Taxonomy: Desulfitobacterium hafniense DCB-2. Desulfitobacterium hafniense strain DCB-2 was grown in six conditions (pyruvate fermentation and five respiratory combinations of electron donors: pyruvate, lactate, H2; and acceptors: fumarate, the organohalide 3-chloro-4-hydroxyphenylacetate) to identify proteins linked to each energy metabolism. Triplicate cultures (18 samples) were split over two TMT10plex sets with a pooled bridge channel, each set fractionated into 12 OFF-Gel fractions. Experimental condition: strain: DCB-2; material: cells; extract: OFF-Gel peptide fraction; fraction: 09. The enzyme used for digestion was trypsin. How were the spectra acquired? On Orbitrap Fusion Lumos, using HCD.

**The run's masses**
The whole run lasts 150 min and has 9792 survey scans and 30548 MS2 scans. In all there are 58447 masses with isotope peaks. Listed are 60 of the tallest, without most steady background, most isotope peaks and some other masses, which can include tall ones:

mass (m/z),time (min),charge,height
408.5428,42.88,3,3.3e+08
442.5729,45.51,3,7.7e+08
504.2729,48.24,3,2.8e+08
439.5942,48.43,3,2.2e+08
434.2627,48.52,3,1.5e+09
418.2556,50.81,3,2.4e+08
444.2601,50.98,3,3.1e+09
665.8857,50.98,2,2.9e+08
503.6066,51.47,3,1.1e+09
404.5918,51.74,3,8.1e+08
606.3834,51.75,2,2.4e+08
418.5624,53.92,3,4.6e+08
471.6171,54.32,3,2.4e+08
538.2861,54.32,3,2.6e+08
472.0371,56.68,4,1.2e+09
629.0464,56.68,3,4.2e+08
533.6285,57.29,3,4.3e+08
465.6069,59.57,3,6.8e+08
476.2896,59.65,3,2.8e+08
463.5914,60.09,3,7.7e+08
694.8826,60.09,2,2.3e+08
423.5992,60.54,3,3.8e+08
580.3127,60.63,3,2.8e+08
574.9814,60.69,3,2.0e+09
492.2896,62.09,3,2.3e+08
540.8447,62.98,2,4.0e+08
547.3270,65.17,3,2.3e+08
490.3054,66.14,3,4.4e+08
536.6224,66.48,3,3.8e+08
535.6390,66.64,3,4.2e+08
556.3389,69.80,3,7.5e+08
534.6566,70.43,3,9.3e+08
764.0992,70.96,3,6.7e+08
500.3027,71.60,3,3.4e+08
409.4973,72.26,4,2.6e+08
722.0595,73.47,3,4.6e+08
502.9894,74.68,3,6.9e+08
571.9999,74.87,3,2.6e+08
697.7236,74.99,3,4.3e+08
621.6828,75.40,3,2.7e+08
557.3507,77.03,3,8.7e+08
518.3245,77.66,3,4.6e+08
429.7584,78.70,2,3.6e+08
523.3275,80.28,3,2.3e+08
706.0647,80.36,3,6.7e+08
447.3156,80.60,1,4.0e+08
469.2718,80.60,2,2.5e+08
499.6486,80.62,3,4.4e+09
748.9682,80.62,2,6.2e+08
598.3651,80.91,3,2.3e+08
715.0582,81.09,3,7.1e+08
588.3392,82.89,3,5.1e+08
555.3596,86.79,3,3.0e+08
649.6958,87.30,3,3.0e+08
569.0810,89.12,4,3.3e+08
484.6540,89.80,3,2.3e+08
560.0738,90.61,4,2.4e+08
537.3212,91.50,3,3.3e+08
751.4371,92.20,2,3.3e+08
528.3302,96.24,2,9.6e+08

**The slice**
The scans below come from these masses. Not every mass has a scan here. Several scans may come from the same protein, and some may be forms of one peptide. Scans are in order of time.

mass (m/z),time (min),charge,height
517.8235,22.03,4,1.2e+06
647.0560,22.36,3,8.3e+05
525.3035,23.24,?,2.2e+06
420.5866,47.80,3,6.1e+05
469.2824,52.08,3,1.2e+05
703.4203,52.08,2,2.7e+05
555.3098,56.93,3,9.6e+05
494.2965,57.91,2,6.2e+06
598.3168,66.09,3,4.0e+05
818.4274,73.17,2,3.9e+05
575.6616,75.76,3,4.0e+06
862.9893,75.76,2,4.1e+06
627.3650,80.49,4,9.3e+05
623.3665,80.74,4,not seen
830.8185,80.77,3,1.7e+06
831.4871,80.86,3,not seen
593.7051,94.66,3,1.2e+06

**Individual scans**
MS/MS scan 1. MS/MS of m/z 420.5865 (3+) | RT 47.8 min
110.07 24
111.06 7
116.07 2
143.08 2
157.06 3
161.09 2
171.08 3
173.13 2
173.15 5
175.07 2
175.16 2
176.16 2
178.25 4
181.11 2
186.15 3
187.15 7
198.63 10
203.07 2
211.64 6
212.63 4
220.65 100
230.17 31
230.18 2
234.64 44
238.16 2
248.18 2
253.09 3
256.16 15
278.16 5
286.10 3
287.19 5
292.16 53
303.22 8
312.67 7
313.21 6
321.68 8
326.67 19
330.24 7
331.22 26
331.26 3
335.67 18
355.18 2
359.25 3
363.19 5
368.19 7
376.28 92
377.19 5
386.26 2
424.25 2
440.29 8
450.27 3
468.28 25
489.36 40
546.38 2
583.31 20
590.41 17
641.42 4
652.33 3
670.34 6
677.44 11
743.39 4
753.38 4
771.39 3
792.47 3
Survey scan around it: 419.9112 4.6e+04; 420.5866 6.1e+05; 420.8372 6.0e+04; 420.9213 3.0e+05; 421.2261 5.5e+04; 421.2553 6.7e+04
What it could be:
1. [+229.1629]-THDSTIK[+229.1629] (0.99)
From: CRISPR-associated exonuclease Cas4 (Dhaf_2187, B8FSL0)
Fragment matches: 376.28 = y1 +K[+229.1629]; 489.36 = y2 +I; 590.41 = y3 +T; 677.44 = y4 +S; 792.47 = y5 +D; 331.22 = b1 +[+229.1629]-T; 468.28 = b2 +H; 234.64 = b2(2+); 583.31 = b3 +D; 292.16 = b3(2+); 670.34 = b4 +S; 335.67 = b4(2+); 771.39 = b5 +T; 359.25 = y1-NH3; 287.19 = y3-NH3(2+); 450.27 = b2-H2O; 652.33 = b4-H2O; 326.67 = b4-H2O(2+); 753.38 = b5-H2O; 377.19 = b5-H2O(2+); 303.22 = a1; 440.29 = a2; 743.39 = a5; 175.07 = DS-CO internal; 203.07 = DS internal; 253.09 = HD internal; 110.07 = Imm-H; 230.17 = tag ion

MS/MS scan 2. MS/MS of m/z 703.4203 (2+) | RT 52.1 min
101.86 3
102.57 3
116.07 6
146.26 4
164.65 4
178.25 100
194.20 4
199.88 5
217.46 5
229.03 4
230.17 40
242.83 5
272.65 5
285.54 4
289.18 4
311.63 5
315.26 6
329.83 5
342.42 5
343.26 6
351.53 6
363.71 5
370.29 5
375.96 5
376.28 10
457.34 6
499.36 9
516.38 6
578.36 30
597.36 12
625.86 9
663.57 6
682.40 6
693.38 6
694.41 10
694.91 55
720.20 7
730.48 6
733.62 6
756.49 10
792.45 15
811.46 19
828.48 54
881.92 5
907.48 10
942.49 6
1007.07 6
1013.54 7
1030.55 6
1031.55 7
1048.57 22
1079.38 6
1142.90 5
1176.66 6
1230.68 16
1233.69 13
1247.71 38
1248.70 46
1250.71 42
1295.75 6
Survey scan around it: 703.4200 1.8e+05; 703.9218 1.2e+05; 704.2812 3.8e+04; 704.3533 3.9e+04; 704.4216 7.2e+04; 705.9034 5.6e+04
What it could be:
1. [+229.1629]-IRDVDMAK[+229.1629] (0.99)
From: Flagellin (Dhaf_4189, B8FTV4)
Fragment matches: 376.28 = y1 +K[+229.1629]; 578.36 = y3 +MA; 693.38 = y4 +D; 792.45 = y5 +V; 907.48 = y6 +D; 343.26 = b1 +[+229.1629]-I; 499.36 = b2 +R; 828.48 = b5 +DVD; 1030.55 = b7 +MA; 597.36 = b3-NH3; 811.46 = b5-NH3; 942.49 = b6-NH3; 1013.54 = b7-NH3; 315.26 = a1; 694.41 = p-H2O(2+); 694.91 = p-NH3(2+); 230.17 = tag ion; 1031.55 = b7 iso1

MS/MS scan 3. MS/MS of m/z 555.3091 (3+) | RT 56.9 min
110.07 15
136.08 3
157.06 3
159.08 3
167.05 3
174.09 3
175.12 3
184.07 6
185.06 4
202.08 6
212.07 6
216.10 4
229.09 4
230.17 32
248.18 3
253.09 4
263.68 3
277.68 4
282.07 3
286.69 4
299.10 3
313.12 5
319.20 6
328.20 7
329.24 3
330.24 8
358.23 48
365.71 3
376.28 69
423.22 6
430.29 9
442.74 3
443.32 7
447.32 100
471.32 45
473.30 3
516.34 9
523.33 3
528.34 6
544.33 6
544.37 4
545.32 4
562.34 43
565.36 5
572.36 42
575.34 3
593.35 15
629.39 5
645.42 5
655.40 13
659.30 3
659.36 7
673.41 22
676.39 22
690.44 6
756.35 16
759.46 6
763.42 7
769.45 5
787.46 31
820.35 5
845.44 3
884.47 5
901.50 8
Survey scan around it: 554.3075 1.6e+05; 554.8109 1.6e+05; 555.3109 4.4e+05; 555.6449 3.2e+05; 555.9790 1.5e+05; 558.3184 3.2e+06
What it could be:
1. [+229.1629]-QLTTNNSNN[+0.9840]AK[+229.1629] (0.98)
From: Flagellin (Dhaf_4189, B8FTV4)
Fragment matches: 376.28 = y1 +K[+229.1629]; 447.32 = y2 +A; 562.34 = y3 +N[+0.9840]; 676.39 = y4 +N; 763.42 = y5 +S; 358.23 = b1 +[+229.1629]-Q; 471.32 = b2 +L; 572.36 = b3 +T; 673.41 = b4 +T; 787.46 = b5 +N; 901.50 = b6 +N; 430.29 = y2-NH3; 544.33 = y3-H2O; 545.32 = y3-NH3; 659.36 = y4-NH3; 655.40 = b4-H2O; 769.45 = b5-H2O; 884.47 = b6-NH3; 330.24 = a1; 443.32 = a2; 544.37 = a3; 645.42 = a4; 759.46 = a5; 174.09 = NS-CO internal; 184.07 = NS-H2O internal; 202.08 = NS internal; 216.10 = TN internal; 229.09 = NN internal; 230.17 = tag ion

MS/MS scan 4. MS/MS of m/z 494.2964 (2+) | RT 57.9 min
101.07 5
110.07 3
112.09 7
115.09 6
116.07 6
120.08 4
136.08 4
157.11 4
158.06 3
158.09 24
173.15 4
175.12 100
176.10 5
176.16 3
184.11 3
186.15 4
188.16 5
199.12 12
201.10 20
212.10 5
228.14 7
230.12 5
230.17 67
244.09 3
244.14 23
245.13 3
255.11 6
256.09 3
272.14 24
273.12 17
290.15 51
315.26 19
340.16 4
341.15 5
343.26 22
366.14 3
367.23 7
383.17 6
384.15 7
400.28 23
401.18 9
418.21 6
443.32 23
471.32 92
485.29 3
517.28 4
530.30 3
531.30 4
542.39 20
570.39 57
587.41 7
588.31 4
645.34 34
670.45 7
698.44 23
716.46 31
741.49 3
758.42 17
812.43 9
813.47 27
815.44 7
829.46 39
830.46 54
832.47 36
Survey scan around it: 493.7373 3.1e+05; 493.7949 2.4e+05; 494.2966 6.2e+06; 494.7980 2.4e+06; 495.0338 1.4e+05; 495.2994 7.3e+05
What it could be:
1. [+229.1629]-LGAVQN[+0.9840]R (0.99)
From: Flagellin (Dhaf_4189, B8FTV4)
Fragment matches: 175.12 = y1 +R; 290.15 = y2 +N[+0.9840]; 418.21 = y3 +Q; 517.28 = y4 +V; 588.31 = y5 +A; 645.34 = y6 +G; 343.26 = b1 +[+229.1629]-L; 400.28 = b2 +G; 471.32 = b3 +A; 570.39 = b4 +V; 698.44 = b5 +Q; 813.47 = b6 +N[+0.9840]; 157.11 = y1-H2O; 158.09 = y1-NH3; 272.14 = y2-H2O; 273.12 = y2-NH3; 401.18 = y3-NH3; 315.26 = a1; 443.32 = a3; 542.39 = a4; 670.45 = a5; 485.29 = p-H2O(2+); 228.14 = VQ internal; 244.09 = QN[+0.9840] internal; 101.07 = Imm-Q; 112.09 = Imm-R-NH3; 230.17 = tag ion

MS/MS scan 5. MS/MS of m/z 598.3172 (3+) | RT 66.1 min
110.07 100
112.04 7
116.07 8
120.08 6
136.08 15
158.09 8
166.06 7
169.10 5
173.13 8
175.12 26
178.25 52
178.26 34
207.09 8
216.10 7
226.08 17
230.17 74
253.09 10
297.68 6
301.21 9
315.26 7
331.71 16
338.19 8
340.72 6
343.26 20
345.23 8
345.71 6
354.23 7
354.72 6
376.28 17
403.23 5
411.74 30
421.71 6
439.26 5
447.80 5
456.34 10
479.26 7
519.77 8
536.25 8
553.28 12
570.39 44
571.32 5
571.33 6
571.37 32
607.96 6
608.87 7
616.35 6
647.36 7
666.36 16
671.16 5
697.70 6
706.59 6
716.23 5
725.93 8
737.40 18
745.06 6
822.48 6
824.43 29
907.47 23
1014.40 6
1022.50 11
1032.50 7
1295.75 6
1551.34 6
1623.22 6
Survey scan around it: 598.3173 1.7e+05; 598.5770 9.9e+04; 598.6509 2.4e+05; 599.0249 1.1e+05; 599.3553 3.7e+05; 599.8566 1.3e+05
What it could be:
1. [+229.1629]-IINHN[+0.9840]M[+15.9949]SAINTYR (0.55)
2. [+229.1629]-IIN[+0.9840]HNM[+15.9949]SAINTYR (0.35)
From: Flagellin (Dhaf_4189, B8FTV4)
Fragment matches under the best match: 175.12 = y1 +R; 338.19 = y2 +Y; 553.28 = y4 +NT; 666.36 = y5 +I; 737.40 = y6 +A; 824.43 = y7 +S; 343.26 = b1 +[+229.1629]-I; 456.34 = b2 +I; 570.39 = b3 +N; 354.23 = b4(2+) +H; 822.48 = b5 +N[+0.9840]; 411.74 = b5(2+); 158.09 = y1-NH3; 536.25 = y4-NH3; 907.47 = y8-CH4SO; 1022.50 = y9-CH4SO; 345.71 = b4-NH3(2+); 403.23 = b5-NH3(2+); 519.77 = b7-H2O(2+); 315.26 = a1; 216.10 = NT internal; 253.09 = HN[+0.9840] internal; 110.07 = Imm-H; 136.08 = Imm-Y; 230.17 = tag ion

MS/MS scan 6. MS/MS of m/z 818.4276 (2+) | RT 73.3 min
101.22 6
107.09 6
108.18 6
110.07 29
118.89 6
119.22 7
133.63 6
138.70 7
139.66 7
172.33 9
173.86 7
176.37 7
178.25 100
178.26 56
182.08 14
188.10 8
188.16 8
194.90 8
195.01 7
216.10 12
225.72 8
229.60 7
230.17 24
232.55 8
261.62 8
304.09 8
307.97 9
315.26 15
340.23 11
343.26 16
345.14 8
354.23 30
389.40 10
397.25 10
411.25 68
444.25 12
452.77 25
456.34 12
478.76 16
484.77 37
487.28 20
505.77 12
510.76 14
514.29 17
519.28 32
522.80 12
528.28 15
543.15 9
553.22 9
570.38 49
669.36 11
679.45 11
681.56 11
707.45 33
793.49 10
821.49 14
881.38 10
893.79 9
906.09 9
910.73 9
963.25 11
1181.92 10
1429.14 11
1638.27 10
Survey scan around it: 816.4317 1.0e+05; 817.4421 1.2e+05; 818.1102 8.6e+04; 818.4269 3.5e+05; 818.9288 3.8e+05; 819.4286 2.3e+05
What it could be:
1. [+229.1629]-IINHNM[+15.9949]SAINTY (0.99)
From: Flagellin (Dhaf_4189, B8FTV4)
Fragment matches: 182.08 = y1 +Y; 343.26 = b1 +[+229.1629]-I; 456.34 = b2 +I; 570.38 = b3 +N; 707.45 = b4 +H; 821.49 = b5 +N; 484.77 = b6(2+) +M[+15.9949]; 528.28 = b7(2+) +S; 519.28 = b7-H2O(2+); 315.26 = a1; 679.45 = a4; 793.49 = a5; 110.07 = Imm-H; 230.17 = tag ion

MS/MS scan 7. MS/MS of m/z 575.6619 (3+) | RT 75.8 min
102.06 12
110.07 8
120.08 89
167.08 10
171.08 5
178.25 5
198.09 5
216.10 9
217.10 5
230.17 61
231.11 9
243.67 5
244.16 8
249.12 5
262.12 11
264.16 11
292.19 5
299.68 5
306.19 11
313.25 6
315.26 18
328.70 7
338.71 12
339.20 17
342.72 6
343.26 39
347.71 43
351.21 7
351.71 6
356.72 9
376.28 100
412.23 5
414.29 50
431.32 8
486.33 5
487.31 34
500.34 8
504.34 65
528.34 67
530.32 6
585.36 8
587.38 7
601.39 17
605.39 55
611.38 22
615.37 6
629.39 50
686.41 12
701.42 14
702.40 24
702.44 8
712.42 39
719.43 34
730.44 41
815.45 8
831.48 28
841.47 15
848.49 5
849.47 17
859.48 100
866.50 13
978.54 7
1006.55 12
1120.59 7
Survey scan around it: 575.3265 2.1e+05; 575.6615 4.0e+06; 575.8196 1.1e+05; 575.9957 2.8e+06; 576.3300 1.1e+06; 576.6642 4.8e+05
What it could be:
1. [+229.1629]-IANTTEFNTQK[+229.1629] (0.99)
From: Flagellin (Dhaf_4189, B8FTV4)
Fragment matches: 376.28 = y1 +K[+229.1629]; 504.34 = y2 +Q; 605.39 = y3 +T; 719.43 = y4 +N; 866.50 = y5 +F; 343.26 = b1 +[+229.1629]-I; 414.29 = b2 +A; 528.34 = b3 +N; 629.39 = b4 +T; 730.44 = b5 +T; 859.48 = b6 +E; 1006.55 = b7 +F; 1120.59 = b8 +N; 486.33 = y2-H2O; 487.31 = y2-NH3; 244.16 = y2-NH3(2+); 587.38 = y3-H2O; 701.42 = y4-H2O; 702.40 = y4-NH3; 351.21 = y4-H2O(2+); 351.71 = y4-NH3(2+); 848.49 = y5-H2O; 849.47 = y5-NH3; 611.38 = b4-H2O; 712.42 = b5-H2O; 841.47 = b6-H2O; 315.26 = a1; 500.34 = a3; 601.39 = a4; 702.44 = a5; 831.48 = a6; 198.09 = NT-H2O internal; 216.10 = NT internal; 262.12 = FN internal; 102.06 = Imm-E; 120.08 = Imm-F; 230.17 = tag ion

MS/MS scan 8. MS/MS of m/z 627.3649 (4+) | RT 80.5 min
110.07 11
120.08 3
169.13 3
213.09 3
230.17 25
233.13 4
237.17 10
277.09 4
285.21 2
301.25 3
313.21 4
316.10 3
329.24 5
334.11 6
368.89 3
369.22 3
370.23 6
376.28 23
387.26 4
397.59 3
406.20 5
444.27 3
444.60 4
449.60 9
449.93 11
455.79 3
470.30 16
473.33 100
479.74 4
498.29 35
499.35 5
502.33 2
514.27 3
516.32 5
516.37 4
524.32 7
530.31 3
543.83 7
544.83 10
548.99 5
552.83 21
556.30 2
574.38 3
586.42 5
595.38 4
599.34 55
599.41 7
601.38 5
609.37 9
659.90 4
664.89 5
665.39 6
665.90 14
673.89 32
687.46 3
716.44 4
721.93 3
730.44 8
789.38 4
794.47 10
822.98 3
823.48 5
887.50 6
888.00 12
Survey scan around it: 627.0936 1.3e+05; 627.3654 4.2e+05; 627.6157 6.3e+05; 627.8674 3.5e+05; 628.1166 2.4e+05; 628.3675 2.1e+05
What it could be:
1. [+229.1629]-VRP[+15.9949]AQLHGIEIQGEM[+15.9949]IPK[+229.1629] (0.60)
2. [+229.1629]-VRPAQLH[+15.9949]GIEIQGEM[+15.9949]IPK[+229.1629] (0.05)
From: 3-phosphoshikimate 1-carboxyvinyltransferase (aroA, B8G2R0), if the peptide is right
Fragment matches under the best match: 376.28 = y1 +K[+229.1629]; 473.33 = y2 +P; 237.17 = y2(2+); 586.42 = y3 +I; 329.24 = b1 +[+229.1629]-V; 455.79 = b6(2+); 524.32 = b7(2+) +H; 552.83 = b8(2+) +G; 368.89 = b8(3+); 609.37 = b9(2+) +I; 673.89 = b10(2+) +E; 449.60 = b10(3+); 730.44 = b11(2+) +I; 794.47 = b12(2+) +Q; 822.98 = b13(2+) +G; 548.99 = b13(3+); 887.50 = b14(2+) +E; 543.83 = b8-H2O(2+); 664.89 = b10-H2O(2+); 301.25 = a1; 277.09 = EM[+15.9949] internal; 316.10 = GEM[+15.9949]-H2O internal; 334.11 = GEM[+15.9949] internal; 110.07 = Imm-H; 230.17 = tag ion; 369.22 = b8(3+) iso1; 449.93 = b10(3+) iso1; 665.39 = b10-H2O(2+) iso1; 823.48 = b13(2+) iso1; 888.00 = b14(2+) iso1

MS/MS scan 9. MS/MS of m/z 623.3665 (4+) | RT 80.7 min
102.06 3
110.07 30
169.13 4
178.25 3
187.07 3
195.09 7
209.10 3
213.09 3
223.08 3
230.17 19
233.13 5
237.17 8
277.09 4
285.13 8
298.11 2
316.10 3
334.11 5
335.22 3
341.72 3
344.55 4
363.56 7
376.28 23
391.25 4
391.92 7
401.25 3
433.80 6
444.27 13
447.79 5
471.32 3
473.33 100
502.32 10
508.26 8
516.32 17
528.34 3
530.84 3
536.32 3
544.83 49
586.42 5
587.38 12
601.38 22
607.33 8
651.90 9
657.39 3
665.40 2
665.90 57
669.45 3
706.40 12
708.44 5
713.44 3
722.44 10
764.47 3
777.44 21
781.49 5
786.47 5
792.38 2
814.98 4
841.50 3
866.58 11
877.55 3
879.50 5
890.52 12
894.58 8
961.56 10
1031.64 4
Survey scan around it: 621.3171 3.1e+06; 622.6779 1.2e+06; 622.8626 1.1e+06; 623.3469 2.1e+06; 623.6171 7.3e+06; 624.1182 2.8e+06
What it could be:
1. [+229.1629]-VRPAQLHGIEIQGEM[+15.9949]IPK[+229.1629] (0.99)
From: 3-phosphoshikimate 1-carboxyvinyltransferase (aroA, B8G2R0)
Fragment matches: 376.28 = y1 +K[+229.1629]; 473.33 = y2 +P; 237.17 = y2(2+); 586.42 = y3 +I; 781.49 = b5; 391.25 = b5(2+); 894.58 = b6 +L; 447.79 = b6(2+); 1031.64 = b7 +H; 516.32 = b7(2+); 344.55 = b7(3+); 544.83 = b8(2+) +G; 363.56 = b8(3+); 601.38 = b9(2+) +I; 401.25 = b9(3+); 665.90 = b10(2+) +E; 444.27 = b10(3+); 722.44 = b11(2+) +I; 786.47 = b12(2+) +Q; 814.98 = b13(2+) +G; 879.50 = b14(2+) +E; 669.45 = y4-CH4SO; 764.47 = b5-NH3; 877.55 = b6-NH3; 536.32 = b8-NH3(2+); 657.39 = b10-NH3(2+); 713.44 = b11-H2O(2+); 866.58 = a6; 187.07 = GE internal; 195.09 = HG internal; 277.09 = EM[+15.9949] internal; 316.10 = GEM[+15.9949]-H2O internal; 334.11 = GEM[+15.9949] internal; 102.06 = Imm-E; 110.07 = Imm-H; 230.17 = tag ion

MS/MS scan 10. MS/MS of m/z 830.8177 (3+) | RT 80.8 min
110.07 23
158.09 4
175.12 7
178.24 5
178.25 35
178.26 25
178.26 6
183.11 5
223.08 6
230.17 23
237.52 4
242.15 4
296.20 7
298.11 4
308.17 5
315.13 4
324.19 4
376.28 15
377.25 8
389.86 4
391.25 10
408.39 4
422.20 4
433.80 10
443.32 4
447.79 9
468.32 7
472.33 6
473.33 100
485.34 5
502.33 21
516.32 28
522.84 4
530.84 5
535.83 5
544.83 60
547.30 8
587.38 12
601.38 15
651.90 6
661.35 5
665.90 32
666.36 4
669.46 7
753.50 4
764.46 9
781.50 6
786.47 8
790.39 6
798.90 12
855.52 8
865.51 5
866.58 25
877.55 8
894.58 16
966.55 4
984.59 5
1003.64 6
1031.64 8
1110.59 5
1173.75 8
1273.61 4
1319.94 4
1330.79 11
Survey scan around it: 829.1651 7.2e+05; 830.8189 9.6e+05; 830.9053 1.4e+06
Same neutral mass as scan 9, in a different charge state and at about the same time. The peaks in common include scan 9's b7, b7(2+), b8(2+), b9(2+), b10(2+), b12(2+), y1 and y2.
What it could be:
1. [+229.1629]-VRPAQLHGIEIQGEM[+15.9949]IPK[+229.1629] (0.99)
From: 3-phosphoshikimate 1-carboxyvinyltransferase (aroA, B8G2R0)
Fragment matches: 376.28 = y1 +K[+229.1629]; 473.33 = y2 +P; 485.34 = b2 +[+229.1629]-VR; 781.50 = b5 +PAQ; 391.25 = b5(2+); 894.58 = b6 +L; 447.79 = b6(2+); 1031.64 = b7 +H; 516.32 = b7(2+); 544.83 = b8(2+) +G; 601.38 = b9(2+) +I; 1330.79 = b10 +E; 665.90 = b10(2+); 786.47 = b12(2+) +IQ; 669.46 = y4-CH4SO; 855.52 = y6-CH4SO; 468.32 = b2-NH3; 764.46 = b5-NH3; 877.55 = b6-NH3; 535.83 = b8-H2O(2+); 753.50 = a5; 866.58 = a6; 1003.64 = a7; 242.15 = QL internal; 308.17 = LHG internal; 315.13 = QGE internal; 547.30 = PAQLH internal; 110.07 = Imm-H; 230.17 = tag ion

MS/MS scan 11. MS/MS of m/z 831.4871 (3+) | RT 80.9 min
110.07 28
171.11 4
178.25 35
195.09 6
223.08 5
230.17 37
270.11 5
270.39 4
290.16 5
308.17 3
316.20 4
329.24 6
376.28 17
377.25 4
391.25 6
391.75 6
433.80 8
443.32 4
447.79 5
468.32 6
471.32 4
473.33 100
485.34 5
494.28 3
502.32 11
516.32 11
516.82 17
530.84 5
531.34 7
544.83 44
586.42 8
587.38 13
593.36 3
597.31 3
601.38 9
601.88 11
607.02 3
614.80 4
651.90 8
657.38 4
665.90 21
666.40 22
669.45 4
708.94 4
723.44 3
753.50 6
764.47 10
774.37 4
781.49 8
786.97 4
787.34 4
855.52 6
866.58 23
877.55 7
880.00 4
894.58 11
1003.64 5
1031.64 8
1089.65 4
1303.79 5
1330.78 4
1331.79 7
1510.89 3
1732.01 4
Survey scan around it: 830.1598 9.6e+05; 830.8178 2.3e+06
What it could be:
1. [+229.1629]-VRPAQLHGIEIQGEM[+15.9949]IPK[+229.1629] selected as M+2 (0.95)
From: 3-phosphoshikimate 1-carboxyvinyltransferase (aroA, B8G2R0)
Fragment matches: 376.28 = y1 +K[+229.1629]; 473.33 = y2 +P; 586.42 = y3 +I; 329.24 = b1 +[+229.1629]-V; 485.34 = b2 +R; 781.49 = b5 +PAQ; 391.25 = b5(2+); 894.58 = b6 +L; 447.79 = b6(2+); 1031.64 = b7 +H; 516.32 = b7(2+); 544.83 = b8(2+) +G; 601.38 = b9(2+) +I; 1330.78 = b10 +E; 665.90 = b10(2+); 669.45 = y4-CH4SO; 855.52 = y6-CH4SO; 468.32 = b2-NH3; 764.47 = b5-NH3; 877.55 = b6-NH3; 657.38 = b10-NH3(2+); 753.50 = a5; 866.58 = a6; 1003.64 = a7; 171.11 = GI internal; 195.09 = HG internal; 308.17 = LHG internal; 110.07 = Imm-H; 230.17 = tag ion; 391.75 = b5(2+) iso1; 516.82 = b7(2+) iso1; 601.88 = b9(2+) iso1; 666.40 = b10(2+) iso1; 1331.79 = b10 iso1

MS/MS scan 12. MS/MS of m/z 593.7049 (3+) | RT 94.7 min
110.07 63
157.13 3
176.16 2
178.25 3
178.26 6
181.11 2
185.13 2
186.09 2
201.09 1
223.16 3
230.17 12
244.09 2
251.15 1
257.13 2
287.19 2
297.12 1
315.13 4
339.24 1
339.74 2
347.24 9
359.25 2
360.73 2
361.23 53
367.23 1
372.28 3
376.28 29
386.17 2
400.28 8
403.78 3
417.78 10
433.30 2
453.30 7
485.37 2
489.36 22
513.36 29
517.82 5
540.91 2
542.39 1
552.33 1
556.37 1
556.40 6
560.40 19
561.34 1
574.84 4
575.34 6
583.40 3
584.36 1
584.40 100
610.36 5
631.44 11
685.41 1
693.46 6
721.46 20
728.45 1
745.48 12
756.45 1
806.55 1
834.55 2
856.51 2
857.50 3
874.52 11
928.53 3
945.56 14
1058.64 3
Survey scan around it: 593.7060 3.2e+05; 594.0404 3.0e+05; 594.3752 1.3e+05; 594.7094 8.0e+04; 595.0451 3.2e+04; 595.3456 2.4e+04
What it could be:
1. [+229.1629]-GILAHIAENAAIK[+229.1629] (0.99)
From: Septicolysin (Dhaf_3591, B8FQS1)
Fragment matches: 376.28 = y1 +K[+229.1629]; 489.36 = y2 +I; 560.40 = y3 +A; 631.44 = y4 +A; 745.48 = y5 +N; 874.52 = y6 +E; 945.56 = y7 +A; 1058.64 = y8 +I; 287.19 = b1 +[+229.1629]-G; 400.28 = b2 +I; 513.36 = b3 +L; 584.40 = b4 +A; 721.46 = b5 +H; 361.23 = b5(2+); 834.55 = b6 +I; 417.78 = b6(2+); 453.30 = b7(2+) +A; 517.82 = b8(2+) +E; 574.84 = b9(2+) +N; 610.36 = b10(2+) +A; 359.25 = y1-NH3; 542.39 = y3-H2O; 728.45 = y5-NH3; 856.51 = y6-H2O; 857.50 = y6-NH3; 928.53 = y7-NH3; 372.28 = a2; 485.37 = a3; 556.40 = a4; 693.46 = a5; 806.55 = a6; 157.13 = LA-CO internal; 185.13 = LA internal; 186.09 = NA internal; 201.09 = AE internal; 223.16 = HI-CO internal; 244.09 = EN internal; 251.15 = HI internal; 257.13 = NAA internal; 297.12 = AEN-H2O internal; 315.13 = AEN internal; 386.17 = AENA internal; 110.07 = Imm-H; 230.17 = tag ion; 575.34 = b9(2+) iso1

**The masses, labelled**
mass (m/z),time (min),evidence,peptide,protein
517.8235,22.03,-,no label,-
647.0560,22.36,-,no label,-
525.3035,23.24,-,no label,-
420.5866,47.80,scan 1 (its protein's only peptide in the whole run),[+229.1629]-THDSTIK[+229.1629],CRISPR-associated exonuclease Cas4 (B8FSL0) (rests on one peptide)
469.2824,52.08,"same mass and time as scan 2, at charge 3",[+229.1629]-IRDVDMAK[+229.1629],Flagellin (B8FTV4)
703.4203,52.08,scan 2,[+229.1629]-IRDVDMAK[+229.1629],Flagellin (B8FTV4)
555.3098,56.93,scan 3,[+229.1629]-QLTTNNSNN[+0.9840]AK[+229.1629],Flagellin (B8FTV4)
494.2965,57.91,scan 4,[+229.1629]-LGAVQN[+0.9840]R,Flagellin (B8FTV4)
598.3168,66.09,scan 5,[+229.1629]-IINHN[+0.9840]M[+15.9949]SAINTYR (uncertain),Flagellin (B8FTV4)
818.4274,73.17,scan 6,[+229.1629]-IINHNM[+15.9949]SAINTY,Flagellin (B8FTV4)
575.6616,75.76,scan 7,[+229.1629]-IANTTEFNTQK[+229.1629],Flagellin (B8FTV4)
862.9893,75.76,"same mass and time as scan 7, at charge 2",[+229.1629]-IANTTEFNTQK[+229.1629],Flagellin (B8FTV4)
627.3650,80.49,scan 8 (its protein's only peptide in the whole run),[+229.1629]-VRP[+15.9949]AQLHGIEIQGEM[+15.9949]IPK[+229.1629] (uncertain),"aroA, if the peptide is right (rests on one peptide)"
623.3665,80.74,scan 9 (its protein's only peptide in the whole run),[+229.1629]-VRPAQLHGIEIQGEM[+15.9949]IPK[+229.1629],aroA (rests on one peptide)
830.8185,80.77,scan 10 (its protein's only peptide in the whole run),[+229.1629]-VRPAQLHGIEIQGEM[+15.9949]IPK[+229.1629],aroA (rests on one peptide)
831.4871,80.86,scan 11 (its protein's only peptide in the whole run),[+229.1629]-VRPAQLHGIEIQGEM[+15.9949]IPK[+229.1629] selected as M+2,aroA (rests on one peptide)
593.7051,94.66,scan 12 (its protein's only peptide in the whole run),[+229.1629]-GILAHIAENAAIK[+229.1629],Septicolysin (B8FQS1) (rests on one peptide)

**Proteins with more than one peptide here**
- Scans 2, 3, 4, 5, 6 and 7: 6 peptides of Flagellin (Dhaf_4189, B8FTV4). These scans cover residues 2-25, 124-134, 316-322 and 344-351 of its 385 residues.